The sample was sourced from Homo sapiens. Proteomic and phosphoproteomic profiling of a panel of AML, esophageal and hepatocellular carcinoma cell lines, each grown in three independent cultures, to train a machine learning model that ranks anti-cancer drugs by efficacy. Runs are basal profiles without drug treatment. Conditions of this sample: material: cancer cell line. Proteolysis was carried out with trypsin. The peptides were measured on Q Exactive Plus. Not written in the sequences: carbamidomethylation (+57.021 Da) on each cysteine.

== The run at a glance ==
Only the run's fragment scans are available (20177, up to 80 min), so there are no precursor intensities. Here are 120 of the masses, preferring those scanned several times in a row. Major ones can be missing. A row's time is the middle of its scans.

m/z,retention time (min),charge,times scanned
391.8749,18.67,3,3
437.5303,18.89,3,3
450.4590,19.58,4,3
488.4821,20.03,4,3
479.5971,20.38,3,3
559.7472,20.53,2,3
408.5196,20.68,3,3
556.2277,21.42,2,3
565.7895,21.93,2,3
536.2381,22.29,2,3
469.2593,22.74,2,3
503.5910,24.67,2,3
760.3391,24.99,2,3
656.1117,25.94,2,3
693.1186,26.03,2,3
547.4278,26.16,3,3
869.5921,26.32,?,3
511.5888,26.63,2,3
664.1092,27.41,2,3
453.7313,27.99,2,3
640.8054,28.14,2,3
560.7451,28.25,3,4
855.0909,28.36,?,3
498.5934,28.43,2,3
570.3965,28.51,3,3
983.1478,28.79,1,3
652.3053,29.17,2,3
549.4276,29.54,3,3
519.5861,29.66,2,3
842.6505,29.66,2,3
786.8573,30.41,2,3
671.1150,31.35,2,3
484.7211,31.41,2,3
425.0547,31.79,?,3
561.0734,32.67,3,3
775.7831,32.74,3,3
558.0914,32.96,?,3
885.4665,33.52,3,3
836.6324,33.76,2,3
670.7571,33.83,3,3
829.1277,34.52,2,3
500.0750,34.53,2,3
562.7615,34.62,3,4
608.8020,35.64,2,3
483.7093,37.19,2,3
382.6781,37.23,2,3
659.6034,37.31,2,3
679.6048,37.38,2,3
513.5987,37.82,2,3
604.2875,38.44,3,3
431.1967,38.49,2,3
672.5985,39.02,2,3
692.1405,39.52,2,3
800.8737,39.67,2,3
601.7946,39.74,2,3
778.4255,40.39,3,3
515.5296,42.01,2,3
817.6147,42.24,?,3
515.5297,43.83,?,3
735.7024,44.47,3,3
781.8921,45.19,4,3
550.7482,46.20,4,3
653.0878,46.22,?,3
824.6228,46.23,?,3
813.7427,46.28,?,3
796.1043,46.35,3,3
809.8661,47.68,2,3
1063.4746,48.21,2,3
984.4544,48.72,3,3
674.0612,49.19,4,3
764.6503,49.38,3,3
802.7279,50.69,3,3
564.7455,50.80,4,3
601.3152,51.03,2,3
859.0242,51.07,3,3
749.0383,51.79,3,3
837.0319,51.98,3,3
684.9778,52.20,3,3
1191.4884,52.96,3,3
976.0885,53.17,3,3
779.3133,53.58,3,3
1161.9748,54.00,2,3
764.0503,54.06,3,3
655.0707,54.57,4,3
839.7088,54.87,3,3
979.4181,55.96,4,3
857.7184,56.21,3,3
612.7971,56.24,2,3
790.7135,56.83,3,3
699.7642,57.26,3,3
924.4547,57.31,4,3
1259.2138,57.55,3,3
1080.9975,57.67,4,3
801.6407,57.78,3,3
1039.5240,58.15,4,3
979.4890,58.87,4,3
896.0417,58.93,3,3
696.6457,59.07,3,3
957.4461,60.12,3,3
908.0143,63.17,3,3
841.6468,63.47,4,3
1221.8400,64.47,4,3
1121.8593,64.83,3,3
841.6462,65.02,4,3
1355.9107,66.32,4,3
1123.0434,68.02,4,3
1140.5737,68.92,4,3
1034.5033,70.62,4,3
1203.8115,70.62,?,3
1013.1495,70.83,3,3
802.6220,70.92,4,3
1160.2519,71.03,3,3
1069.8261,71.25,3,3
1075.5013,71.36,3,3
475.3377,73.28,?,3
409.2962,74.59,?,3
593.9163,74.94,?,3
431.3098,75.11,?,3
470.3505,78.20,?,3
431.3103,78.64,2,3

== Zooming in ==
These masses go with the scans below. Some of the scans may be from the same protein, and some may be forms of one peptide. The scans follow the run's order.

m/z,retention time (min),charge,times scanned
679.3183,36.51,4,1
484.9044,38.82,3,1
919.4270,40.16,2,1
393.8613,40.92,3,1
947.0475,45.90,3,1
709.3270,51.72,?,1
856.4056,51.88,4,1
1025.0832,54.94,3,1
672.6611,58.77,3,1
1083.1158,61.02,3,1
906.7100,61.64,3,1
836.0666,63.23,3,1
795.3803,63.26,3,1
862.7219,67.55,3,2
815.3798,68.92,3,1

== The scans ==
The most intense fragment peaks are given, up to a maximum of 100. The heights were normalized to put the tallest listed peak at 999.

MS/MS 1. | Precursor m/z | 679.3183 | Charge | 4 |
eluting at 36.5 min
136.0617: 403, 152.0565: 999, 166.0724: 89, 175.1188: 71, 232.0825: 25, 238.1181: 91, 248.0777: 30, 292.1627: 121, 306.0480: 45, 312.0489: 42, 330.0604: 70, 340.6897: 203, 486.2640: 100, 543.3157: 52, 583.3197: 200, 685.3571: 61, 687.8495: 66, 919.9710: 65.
What it could be:
- SS[Phospho]PKT[Phospho]PPRRPVPVADCEPPPVDR (confidence 35%)
- S[Phospho]S[Phospho]PKTPPRRPVPVADCEPPPVDR (confidence 15%)
- S[Phospho]SPKT[Phospho]PPRRPVPVADCEPPPVDR (confidence 10%)
- anything else (confidence 40%)
These differ only in where the modification sits.
From: GRB2-associated-binding protein 1 (GAB1, Q13480), if the peptide is right
Peak labels (top candidate): [(175.1188, "y_1+ +R"), (486.2640, "y_4+ +PVD"), (583.3197, "y_5+ +P"), (292.1627, "y_5++"), (340.6897, "y_6++ +P"), (685.3571, "y_18+++"), (232.0825, "b_4-NH3++")]

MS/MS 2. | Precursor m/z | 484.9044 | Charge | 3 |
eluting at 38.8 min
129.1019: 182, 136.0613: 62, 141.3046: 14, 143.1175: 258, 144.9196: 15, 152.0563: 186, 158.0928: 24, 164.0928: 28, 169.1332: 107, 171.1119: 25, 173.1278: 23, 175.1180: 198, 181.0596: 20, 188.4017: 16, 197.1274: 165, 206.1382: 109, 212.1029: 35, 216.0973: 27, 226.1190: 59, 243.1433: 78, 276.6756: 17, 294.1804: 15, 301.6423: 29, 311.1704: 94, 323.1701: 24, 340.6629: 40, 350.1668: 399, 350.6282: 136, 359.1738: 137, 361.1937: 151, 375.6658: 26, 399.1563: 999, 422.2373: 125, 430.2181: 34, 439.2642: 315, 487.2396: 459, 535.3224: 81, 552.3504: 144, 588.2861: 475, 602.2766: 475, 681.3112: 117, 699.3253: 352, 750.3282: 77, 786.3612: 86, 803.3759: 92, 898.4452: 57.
What it could be:
- KNPVISQTGS[Phospho]WR (confidence 98%)
From: Neuron navigator 2 (NAV2, Q8IVL1)
Peak labels: [(175.1180, "y_1+ +R"), (361.1937, "y_2+ +W"), (243.1433, "b_2+ +KN"), (439.2642, "b_4+ +PV"), (552.3504, "b_5+ +I"), (276.6756, "b_5++"), (158.0928, "y_1-NH3+"), (430.2181, "y_3-H3PO4+"), (487.2396, "y_4-H3PO4+"), (588.2861, "y_5-H3PO4+"), (399.1563, "y_6-NH3++"), (803.3759, "y_7-H3PO4+"), (226.1190, "b_2-NH3+"), (323.1701, "b_3-NH3+"), (422.2373, "b_4-NH3+"), (535.3224, "b_5-NH3+"), (169.1332, "int(PV-CO)"), (197.1274, "int(PV)"), (212.1029, "int(NP)"), (216.0973, "int(SQ)"), (311.1704, "int(NPV)")]

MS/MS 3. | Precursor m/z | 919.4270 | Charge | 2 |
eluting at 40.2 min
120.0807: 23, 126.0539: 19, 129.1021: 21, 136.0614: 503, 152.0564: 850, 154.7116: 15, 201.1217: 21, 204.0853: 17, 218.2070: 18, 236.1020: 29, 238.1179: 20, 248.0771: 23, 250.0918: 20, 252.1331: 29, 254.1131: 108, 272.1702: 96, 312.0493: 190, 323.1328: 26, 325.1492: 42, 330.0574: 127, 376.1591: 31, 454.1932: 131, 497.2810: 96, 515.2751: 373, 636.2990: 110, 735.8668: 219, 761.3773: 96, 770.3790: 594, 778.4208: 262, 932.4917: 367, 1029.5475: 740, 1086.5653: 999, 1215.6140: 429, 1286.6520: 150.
What it could be:
- LSS[Phospho]PSAEGPPGPPSGPAPR (confidence 98%)
From: Target of Myb1 membrane trafficking protein (TOM1, O60784)
Peak labels: [(272.1702, "y_2+ +PR"), (497.2810, "y_5+ +GPA"), (778.4208, "y_8+ +PPS"), (932.4917, "y_10+ +PG"), (1029.5475, "y_11+ +P"), (515.2751, "y_11++"), (1086.5653, "y_12+ +G"), (1215.6140, "y_13+ +E"), (1286.6520, "y_14+ +A"), (735.8668, "y_16++ +PS"), (201.1217, "b_2+ +LS"), (770.3790, "y_17-H3PO4++"), (252.1331, "int(GPP)")]

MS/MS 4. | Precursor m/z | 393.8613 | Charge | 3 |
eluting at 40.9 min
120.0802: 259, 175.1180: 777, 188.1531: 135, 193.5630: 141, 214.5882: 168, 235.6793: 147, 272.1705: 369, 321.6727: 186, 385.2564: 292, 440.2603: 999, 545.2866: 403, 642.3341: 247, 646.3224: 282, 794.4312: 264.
What it could be:
- RTS[Phospho]LPCIPR (confidence 65%)
- RT[Phospho]SLPCIPR (confidence 30%)
These differ only in where the modification sits.
From: cGMP-inhibited 3',5'-cyclic phosphodiesterase 3A (PDE3A, Q14432)
Peak labels (top candidate): [(175.1180, "y_1+ +R"), (272.1705, "y_2+ +P"), (385.2564, "y_3+ +I"), (545.2866, "y_4+ +C"), (642.3341, "y_5+ +P"), (321.6727, "y_5++"), (440.2603, "b_4-H3PO4+")]

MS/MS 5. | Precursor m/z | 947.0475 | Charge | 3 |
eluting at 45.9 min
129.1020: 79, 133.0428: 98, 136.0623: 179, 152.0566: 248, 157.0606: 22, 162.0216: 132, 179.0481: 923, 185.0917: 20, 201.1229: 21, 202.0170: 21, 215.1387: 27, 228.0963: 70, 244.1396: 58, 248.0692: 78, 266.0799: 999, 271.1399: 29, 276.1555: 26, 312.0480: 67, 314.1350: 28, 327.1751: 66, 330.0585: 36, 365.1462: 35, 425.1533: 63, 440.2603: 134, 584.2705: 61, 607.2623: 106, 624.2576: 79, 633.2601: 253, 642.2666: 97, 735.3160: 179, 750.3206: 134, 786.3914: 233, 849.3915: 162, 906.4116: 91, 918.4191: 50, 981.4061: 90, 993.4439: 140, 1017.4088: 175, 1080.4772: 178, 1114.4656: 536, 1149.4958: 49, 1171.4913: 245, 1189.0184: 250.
What it could be:
- SRT[Phospho]LS[Phospho]QSSESGTLSSGPPGHTMEVSC (confidence 55%)
- S[Phospho]RTLS[Phospho]QSSESGTLSSGPPGHTMEVSC (confidence 20%)
- anything else (confidence 25%)
These differ only in where the modification sits.
From: Protein NDRG2 (NDRG2, Q9UN36), if the peptide is right
Peak labels (top candidate): [(179.0481, "y_1+ +C"), (266.0799, "y_2+ +S"), (365.1462, "y_3+ +V"), (1017.4088, "y_9+"), (1114.4656, "y_10+ +P"), (1171.4913, "y_11+ +G"), (244.1396, "b_2+ +SR"), (425.1533, "b_3+ +T[Phospho]"), (248.0692, "y_2-H2O+"), (327.1751, "b_3-H3PO4+"), (440.2603, "b_4-H3PO4+"), (607.2623, "b_5-H3PO4+"), (735.3160, "b_6-H3PO4+"), (642.2666, "b_12-H3PO4++"), (201.1229, "int(LS)"), (215.1387, "int(TL)"), (133.0428, "Imm-C(cam)")]

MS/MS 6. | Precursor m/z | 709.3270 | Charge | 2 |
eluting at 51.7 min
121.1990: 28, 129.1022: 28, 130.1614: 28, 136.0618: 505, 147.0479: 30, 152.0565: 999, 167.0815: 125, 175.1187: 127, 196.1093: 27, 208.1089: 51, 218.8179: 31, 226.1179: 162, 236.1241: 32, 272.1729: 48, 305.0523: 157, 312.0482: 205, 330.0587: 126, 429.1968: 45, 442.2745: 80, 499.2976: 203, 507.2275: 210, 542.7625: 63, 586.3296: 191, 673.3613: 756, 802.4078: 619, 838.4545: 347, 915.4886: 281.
What it could be:
- DPLT[Phospho]HTSNSLPR (confidence 85%)
- anything else (confidence 15%)
From: Spastin (SPAST, Q9UBP0)
Peak labels: [(175.1187, "y_1+ +R"), (272.1729, "y_2+ +P"), (586.3296, "y_5+ +NSL"), (673.3613, "y_6+ +S")]

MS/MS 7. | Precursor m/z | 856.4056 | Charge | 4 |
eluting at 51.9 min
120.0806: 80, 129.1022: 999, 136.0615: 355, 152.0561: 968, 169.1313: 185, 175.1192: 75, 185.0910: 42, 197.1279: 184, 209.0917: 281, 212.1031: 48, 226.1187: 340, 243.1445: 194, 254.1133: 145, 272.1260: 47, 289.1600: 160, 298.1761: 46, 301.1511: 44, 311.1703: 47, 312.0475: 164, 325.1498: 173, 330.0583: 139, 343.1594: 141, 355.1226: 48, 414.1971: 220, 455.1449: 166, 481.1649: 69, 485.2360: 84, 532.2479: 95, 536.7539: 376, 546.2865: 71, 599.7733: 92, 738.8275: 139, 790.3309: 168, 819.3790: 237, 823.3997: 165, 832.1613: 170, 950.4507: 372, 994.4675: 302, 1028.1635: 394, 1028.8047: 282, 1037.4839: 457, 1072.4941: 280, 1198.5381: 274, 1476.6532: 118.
What it could be:
- KNPVTSSTSVLHSSPLNVFMGS[Phospho]PGKEENENR (confidence 90%)
From: Protein NEDD1 (NEDD1, Q8NHV4)
Peak labels: [(175.1192, "y_1+ +R"), (289.1600, "y_2+ +N"), (532.2479, "y_4+ +NE"), (790.3309, "y_6+ +EE"), (1072.4941, "y_9+ +PGK"), (536.7539, "y_9++"), (243.1445, "b_2+ +KN"), (1198.5381, "y_11-H3PO4+"), (599.7733, "y_11-H3PO4++"), (1476.6532, "y_13-H3PO4+"), (738.8275, "y_13-H3PO4++"), (950.4507, "y_17-H3PO4++"), (1037.4839, "y_19-H3PO4++"), (226.1187, "b_2-NH3+"), (254.1133, "int(SSP-H2O)"), (272.1260, "int(SSP)"), (298.1761, "int(PVT)"), (311.1703, "int(NPV)"), (120.0806, "Imm-F")]

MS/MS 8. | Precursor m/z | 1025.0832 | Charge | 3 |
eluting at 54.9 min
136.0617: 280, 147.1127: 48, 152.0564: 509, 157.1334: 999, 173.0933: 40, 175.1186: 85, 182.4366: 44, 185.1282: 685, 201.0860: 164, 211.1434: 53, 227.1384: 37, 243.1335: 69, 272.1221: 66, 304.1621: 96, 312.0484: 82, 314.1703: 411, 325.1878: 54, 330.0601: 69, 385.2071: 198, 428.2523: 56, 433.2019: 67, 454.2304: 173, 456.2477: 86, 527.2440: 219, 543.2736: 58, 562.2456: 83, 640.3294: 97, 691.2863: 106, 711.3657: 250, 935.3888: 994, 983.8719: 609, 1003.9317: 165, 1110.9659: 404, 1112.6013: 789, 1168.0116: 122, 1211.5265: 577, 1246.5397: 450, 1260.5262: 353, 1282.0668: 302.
What it could be:
- ALEAASLSQHPPSLCIS[Phospho]DS[Phospho]EEEEEER (confidence 50%)
- ALEAASLS[Phospho]QHPPSLCIS[Phospho]DSEEEEEER (confidence 15%)
- ALEAASLSQHPPS[Phospho]LCIS[Phospho]DSEEEEEER (confidence 5%)
- ALEAASLS[Phospho]QHPPSLCISDS[Phospho]EEEEEER (confidence 5%)
- anything else (confidence 25%)
These differ only in where the modification sits.
From: Ribosomal RNA-processing protein 8 (RRP8, O43159), if the peptide is right
Peak labels (top candidate): [(175.1186, "y_1+ +R"), (304.1621, "y_2+ +E"), (433.2019, "y_3+ +E"), (562.2456, "y_4+ +E"), (691.2863, "y_5+ +E"), (185.1282, "b_2+ +AL"), (314.1703, "b_3+ +E"), (385.2071, "b_4+ +A"), (456.2477, "b_5+ +A"), (543.2736, "b_6+ +S"), (157.1334, "a_2+"), (428.2523, "a_5+"), (272.1221, "int(EAA)")]

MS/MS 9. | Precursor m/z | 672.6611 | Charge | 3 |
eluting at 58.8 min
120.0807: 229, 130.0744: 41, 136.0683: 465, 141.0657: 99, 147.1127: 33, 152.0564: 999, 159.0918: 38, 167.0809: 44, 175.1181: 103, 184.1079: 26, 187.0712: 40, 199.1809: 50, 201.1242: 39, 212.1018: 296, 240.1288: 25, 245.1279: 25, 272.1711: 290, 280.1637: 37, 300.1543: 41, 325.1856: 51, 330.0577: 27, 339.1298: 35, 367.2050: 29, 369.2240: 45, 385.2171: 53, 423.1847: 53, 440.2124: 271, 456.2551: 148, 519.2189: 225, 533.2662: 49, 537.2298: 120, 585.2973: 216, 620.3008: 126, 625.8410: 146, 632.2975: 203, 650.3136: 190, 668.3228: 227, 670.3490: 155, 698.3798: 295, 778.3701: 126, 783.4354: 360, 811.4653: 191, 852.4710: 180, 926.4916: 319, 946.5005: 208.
What it could be:
- ESAS[Phospho]PTIPNLDLLEAHTK (confidence 75%)
- ES[Phospho]ASPTIPNLDLLEAHTK (confidence 10%)
- ESASPT[Phospho]IPNLDLLEAHTK (confidence 5%)
These differ only in where the modification sits.
From: Lysine-specific demethylase PHF2 (PHF2, O75151)
Peak labels (top candidate): [(147.1127, "y_1+ +K"), (385.2171, "y_3+ +HT"), (456.2551, "y_4+ +A"), (585.2973, "y_5+ +E"), (698.3798, "y_6+ +L"), (811.4653, "y_7+ +L"), (926.4916, "y_8+ +D"), (625.8410, "y_11++ +PNL"), (367.2050, "y_3-H2O+"), (184.1079, "y_3-H2O++"), (668.3228, "b_7-H3PO4+"), (325.1856, "int(IPN)"), (440.2124, "int(PNLD)")]

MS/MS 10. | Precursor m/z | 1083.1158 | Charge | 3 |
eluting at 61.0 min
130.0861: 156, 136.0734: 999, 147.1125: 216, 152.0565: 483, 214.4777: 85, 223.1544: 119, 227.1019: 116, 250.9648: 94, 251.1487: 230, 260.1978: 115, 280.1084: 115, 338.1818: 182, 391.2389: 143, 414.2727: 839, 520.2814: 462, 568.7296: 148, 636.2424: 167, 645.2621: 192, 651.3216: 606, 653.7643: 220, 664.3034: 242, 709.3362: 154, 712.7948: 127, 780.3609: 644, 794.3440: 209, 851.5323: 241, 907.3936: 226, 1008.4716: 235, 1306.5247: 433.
What it could be:
- HLSPNDNENDTSYVIES[Phospho]DEDLEMEMLK (confidence 35%)
- HLSPNDNENDTS[Phospho]YVIESDEDLEMEMLK (confidence 25%)
- HLSPNDNENDT[Phospho]SYVIESDEDLEMEMLK (confidence 25%)
These differ only in where the modification sits.
From: Bifunctional 3'-5' exonuclease/ATP-dependent helicase WRN (WRN, Q14191)
Peak labels (top candidate): [(147.1125, "y_1+ +K"), (260.1978, "y_2+ +L"), (391.2389, "y_3+ +M"), (520.2814, "y_4+ +E"), (651.3216, "y_5+ +M"), (780.3609, "y_6+ +E"), (1008.4716, "y_8+ +DL"), (251.1487, "b_2+ +HL"), (338.1818, "b_3+ +S"), (664.3034, "b_6+ +PND"), (907.3936, "b_8+ +NE"), (568.7296, "b_10++ +ND"), (130.0861, "y_1-NH3+"), (1306.5247, "b_12-H2O+"), (653.7643, "b_12-H2O++"), (223.1544, "a_2+"), (136.0734, "Imm-Y")]

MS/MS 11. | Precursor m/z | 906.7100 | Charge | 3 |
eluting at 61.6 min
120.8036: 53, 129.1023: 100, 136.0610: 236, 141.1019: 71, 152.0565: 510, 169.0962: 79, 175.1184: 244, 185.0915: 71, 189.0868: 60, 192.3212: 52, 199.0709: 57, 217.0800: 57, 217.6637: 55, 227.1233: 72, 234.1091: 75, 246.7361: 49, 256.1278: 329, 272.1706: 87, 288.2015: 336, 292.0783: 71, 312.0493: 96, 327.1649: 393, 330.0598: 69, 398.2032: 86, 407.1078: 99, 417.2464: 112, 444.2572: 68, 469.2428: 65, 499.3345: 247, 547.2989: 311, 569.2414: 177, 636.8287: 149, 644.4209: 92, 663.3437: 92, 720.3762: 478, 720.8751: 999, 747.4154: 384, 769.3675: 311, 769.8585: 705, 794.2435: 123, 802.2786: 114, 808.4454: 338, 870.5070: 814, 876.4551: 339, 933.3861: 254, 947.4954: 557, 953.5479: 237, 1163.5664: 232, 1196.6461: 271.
What it could be:
- NSHS[Phospho]NSLISECMDSEAETVMQLR (confidence 35%)
- NS[Phospho]HSNSLISECMDSEAETVMQLR (confidence 35%)
- NSHSNS[Phospho]LISECMDSEAETVMQLR (confidence 20%)
These differ only in where the modification sits.
From: Neuron navigator 2 (NAV2, Q8IVL1)
Peak labels (top candidate): [(175.1184, "y_1+ +R"), (288.2015, "y_2+ +L"), (547.2989, "y_4+ +MQ"), (747.4154, "y_6+ +TV"), (876.4551, "y_7+ +E"), (947.4954, "y_8+ +A"), (1163.5664, "y_10+ +SE"), (933.3861, "b_8+"), (802.2786, "b_7-H2O+")]

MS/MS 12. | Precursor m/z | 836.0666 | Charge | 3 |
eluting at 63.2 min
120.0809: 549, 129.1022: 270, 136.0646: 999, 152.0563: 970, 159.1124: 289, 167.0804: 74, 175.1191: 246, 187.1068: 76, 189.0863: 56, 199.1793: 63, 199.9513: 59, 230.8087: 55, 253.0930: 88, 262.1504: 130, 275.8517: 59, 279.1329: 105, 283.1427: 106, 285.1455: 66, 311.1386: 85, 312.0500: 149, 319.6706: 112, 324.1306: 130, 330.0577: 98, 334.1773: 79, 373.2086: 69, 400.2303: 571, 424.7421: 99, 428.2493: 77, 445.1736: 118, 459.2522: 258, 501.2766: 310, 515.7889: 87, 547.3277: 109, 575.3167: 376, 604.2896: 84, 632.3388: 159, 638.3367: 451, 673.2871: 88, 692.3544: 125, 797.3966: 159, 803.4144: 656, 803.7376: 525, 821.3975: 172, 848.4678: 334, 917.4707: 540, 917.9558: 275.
What it could be:
- KGLEFPMTDLDMLS[Phospho]PIHTPQR (confidence 99%)
From: Target of Myb1 membrane trafficking protein (TOM1, O60784)
Peak labels: [(175.1191, "y_1+ +R"), (400.2303, "y_3+ +PQ"), (501.2766, "y_4+ +T"), (638.3367, "y_5+ +H"), (319.6706, "y_5++"), (848.4678, "y_7+ +PI"), (424.7421, "y_7++"), (428.2493, "b_4+"), (575.3167, "b_5+ +F"), (803.4144, "b_7+ +PM"), (459.2522, "y_8-H3PO4++"), (515.7889, "y_9-H3PO4++"), (445.1736, "int(PMTD)"), (673.2871, "int(PMTDLD)"), (120.0809, "Imm-F")]

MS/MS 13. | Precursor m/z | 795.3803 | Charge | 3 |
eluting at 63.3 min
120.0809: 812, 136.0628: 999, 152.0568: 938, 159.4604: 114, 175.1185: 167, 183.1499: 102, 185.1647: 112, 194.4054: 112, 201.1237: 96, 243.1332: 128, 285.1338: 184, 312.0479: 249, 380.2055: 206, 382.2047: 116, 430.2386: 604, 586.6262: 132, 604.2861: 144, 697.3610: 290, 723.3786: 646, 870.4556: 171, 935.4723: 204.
What it could be:
- HFLPLDFSTQVNSSLTS[Phospho]PTGR (confidence 65%)
- HFLPLDFSTQVNSSLT[Phospho]SPTGR (confidence 10%)
- HFLPLDFSTQVNSS[Phospho]LTSPTGR (confidence 10%)
- HFLPLDFSTQVNS[Phospho]SLTSPTGR (confidence 5%)
These differ only in where the modification sits.
From: Retinoic acid receptor RXR-alpha (RXRA, P19793)
Peak labels (top candidate): [(175.1185, "y_1+ +R"), (430.2386, "y_4+ +PTG"), (285.1338, "b_2+ +HF"), (723.3786, "b_6+"), (870.4556, "b_7+ +F"), (380.2055, "b_3-H2O+"), (201.1237, "int(SL)"), (120.0809, "Imm-F")]

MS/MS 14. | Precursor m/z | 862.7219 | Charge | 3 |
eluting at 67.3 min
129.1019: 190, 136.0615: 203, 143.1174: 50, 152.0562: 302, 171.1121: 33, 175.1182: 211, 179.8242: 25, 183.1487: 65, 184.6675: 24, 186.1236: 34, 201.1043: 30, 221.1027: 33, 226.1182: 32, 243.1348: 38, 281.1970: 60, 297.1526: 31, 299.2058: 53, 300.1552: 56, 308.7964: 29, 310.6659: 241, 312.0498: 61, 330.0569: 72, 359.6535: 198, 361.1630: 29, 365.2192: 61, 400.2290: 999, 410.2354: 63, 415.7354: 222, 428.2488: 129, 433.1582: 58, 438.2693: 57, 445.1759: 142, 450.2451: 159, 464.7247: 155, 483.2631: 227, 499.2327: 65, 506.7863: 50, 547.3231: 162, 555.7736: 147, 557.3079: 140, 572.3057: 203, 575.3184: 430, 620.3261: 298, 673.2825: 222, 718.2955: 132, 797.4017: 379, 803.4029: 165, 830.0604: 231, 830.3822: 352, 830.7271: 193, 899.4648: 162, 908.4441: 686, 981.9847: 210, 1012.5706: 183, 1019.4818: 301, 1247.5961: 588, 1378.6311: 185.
Compared with scan 12, this peptide measures about 79.97 Da heavier. Shared peaks include scan 12's b_4+, b_5+, b_7+, y_1+ and y_3+. Moved by the same mass, divided by the ion's charge: scan 12's y_5+ to 718.2955, y_5++ to 359.6535, y_7++ to 464.7247.
What it could be:
- KGLEFPMTDLDMLS[Phospho]PIHT[Phospho]PQR (confidence 99%)
From: Target of Myb1 membrane trafficking protein (TOM1, O60784)
Peak labels: [(175.1182, "y_1+ +R"), (400.2290, "y_3+ +PQ"), (718.2955, "y_5+ +HT[Phospho]"), (359.6535, "y_5++"), (464.7247, "y_7++ +PI"), (186.1236, "b_2+ +KG"), (299.2058, "b_3+ +L"), (428.2488, "b_4+ +E"), (575.3184, "b_5+ +F"), (803.4029, "b_7+ +PM"), (1019.4818, "b_9+ +TD"), (1247.5961, "b_11+ +LD"), (1378.6311, "b_12+ +M"), (483.2631, "y_4-H3PO4+"), (620.3261, "y_5-H3PO4+"), (310.6659, "y_5-H3PO4++"), (415.7354, "y_7-H3PO4++"), (499.2327, "y_8-H3PO4++"), (555.7736, "y_9-H3PO4++"), (281.1970, "b_3-H2O+"), (410.2354, "b_4-H2O+"), (557.3079, "b_5-H2O+"), (547.3231, "a_5+"), (830.0604, "p-H3PO4+++"), (143.1174, "int(GL-CO)"), (171.1121, "int(GL)"), (226.1182, "int(PQ)"), (243.1348, "int(LE)"), (300.1552, "int(GLE)"), (445.1759, "int(PMTD)"), (673.2825, "int(PMTDLD)")]

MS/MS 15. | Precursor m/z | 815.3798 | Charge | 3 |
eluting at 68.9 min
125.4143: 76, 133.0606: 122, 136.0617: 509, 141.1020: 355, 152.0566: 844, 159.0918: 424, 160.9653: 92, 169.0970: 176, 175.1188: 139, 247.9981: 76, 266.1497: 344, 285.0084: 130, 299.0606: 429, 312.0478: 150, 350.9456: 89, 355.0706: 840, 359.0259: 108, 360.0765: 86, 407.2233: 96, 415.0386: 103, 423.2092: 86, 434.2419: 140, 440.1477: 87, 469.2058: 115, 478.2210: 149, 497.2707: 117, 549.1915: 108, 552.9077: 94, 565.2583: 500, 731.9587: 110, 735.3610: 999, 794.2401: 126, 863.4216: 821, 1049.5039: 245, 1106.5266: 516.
What it could be:
- S[Phospho]VPSVFAAAAAGTQGWQGLSSSER (confidence 75%)
- SVPS[Phospho]VFAAAAAGTQGWQGLSSSER (confidence 15%)
- anything else (confidence 10%)
These differ only in where the modification sits.
From: Angiomotin-like protein 2 (AMOTL2, Q9Y2J4)
Peak labels (top candidate): [(175.1188, "y_1+ +R"), (478.2210, "y_4+ +SSE"), (565.2583, "y_5+ +S"), (735.3610, "y_7+ +GL"), (863.4216, "y_8+ +Q"), (1049.5039, "y_9+ +W"), (1106.5266, "y_10+ +G"), (423.2092, "y_8-H2O++"), (169.0970, "b_2-H3PO4+"), (266.1497, "b_3-H3PO4+"), (159.0918, "Imm-W")]

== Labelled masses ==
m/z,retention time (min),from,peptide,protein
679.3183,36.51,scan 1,SS[Phospho]PKT[Phospho]PPRRPVPVADCEPPPVDR (only a guess),"GAB1, if the peptide is right"
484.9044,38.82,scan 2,KNPVISQTGS[Phospho]WR,NAV2
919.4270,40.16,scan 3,LSS[Phospho]PSAEGPPGPPSGPAPR,TOM1
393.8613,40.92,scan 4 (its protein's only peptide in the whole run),RTS[Phospho]LPCIPR (site uncertain),PDE3A (rests on one peptide)
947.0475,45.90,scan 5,SRT[Phospho]LS[Phospho]QSSESGTLSSGPPGHTMEVSC (uncertain),"NDRG2, if the peptide is right"
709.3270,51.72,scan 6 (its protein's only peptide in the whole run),DPLT[Phospho]HTSNSLPR,SPAST (rests on one peptide)
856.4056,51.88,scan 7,KNPVTSSTSVLHSSPLNVFMGS[Phospho]PGKEENENR,NEDD1
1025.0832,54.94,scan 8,ALEAASLSQHPPSLCIS[Phospho]DS[Phospho]EEEEEER (uncertain),"RRP8, if the peptide is right"
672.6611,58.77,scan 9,ESAS[Phospho]PTIPNLDLLEAHTK (site uncertain),PHF2
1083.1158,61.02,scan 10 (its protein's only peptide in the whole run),HLSPNDNENDTSYVIES[Phospho]DEDLEMEMLK (site uncertain),WRN (rests on one peptide)
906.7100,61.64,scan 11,NSHS[Phospho]NSLISECMDSEAETVMQLR (site uncertain),NAV2
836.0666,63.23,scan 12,KGLEFPMTDLDMLS[Phospho]PIHTPQR,TOM1
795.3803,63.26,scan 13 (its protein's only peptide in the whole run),HFLPLDFSTQVNSSLTS[Phospho]PTGR (site uncertain),RXRA (rests on one peptide)
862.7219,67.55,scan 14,KGLEFPMTDLDMLS[Phospho]PIHT[Phospho]PQR,TOM1
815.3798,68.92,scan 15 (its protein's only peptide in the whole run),S[Phospho]VPSVFAAAAAGTQGWQGLSSSER (site uncertain),AMOTL2 (rests on one peptide)

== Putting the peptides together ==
- Scans 2 and 11: 2 peptides of Neuron navigator 2 (NAV2, Q8IVL1). These scans cover residues 1050-1061 and 1886-1908 of its 2488 residues.
- Scans 3, 12 and 14: 2 peptides of Target of Myb1 membrane trafficking protein (TOM1, O60784). These scans cover residues 147-167 and 460-478 of its 492 residues.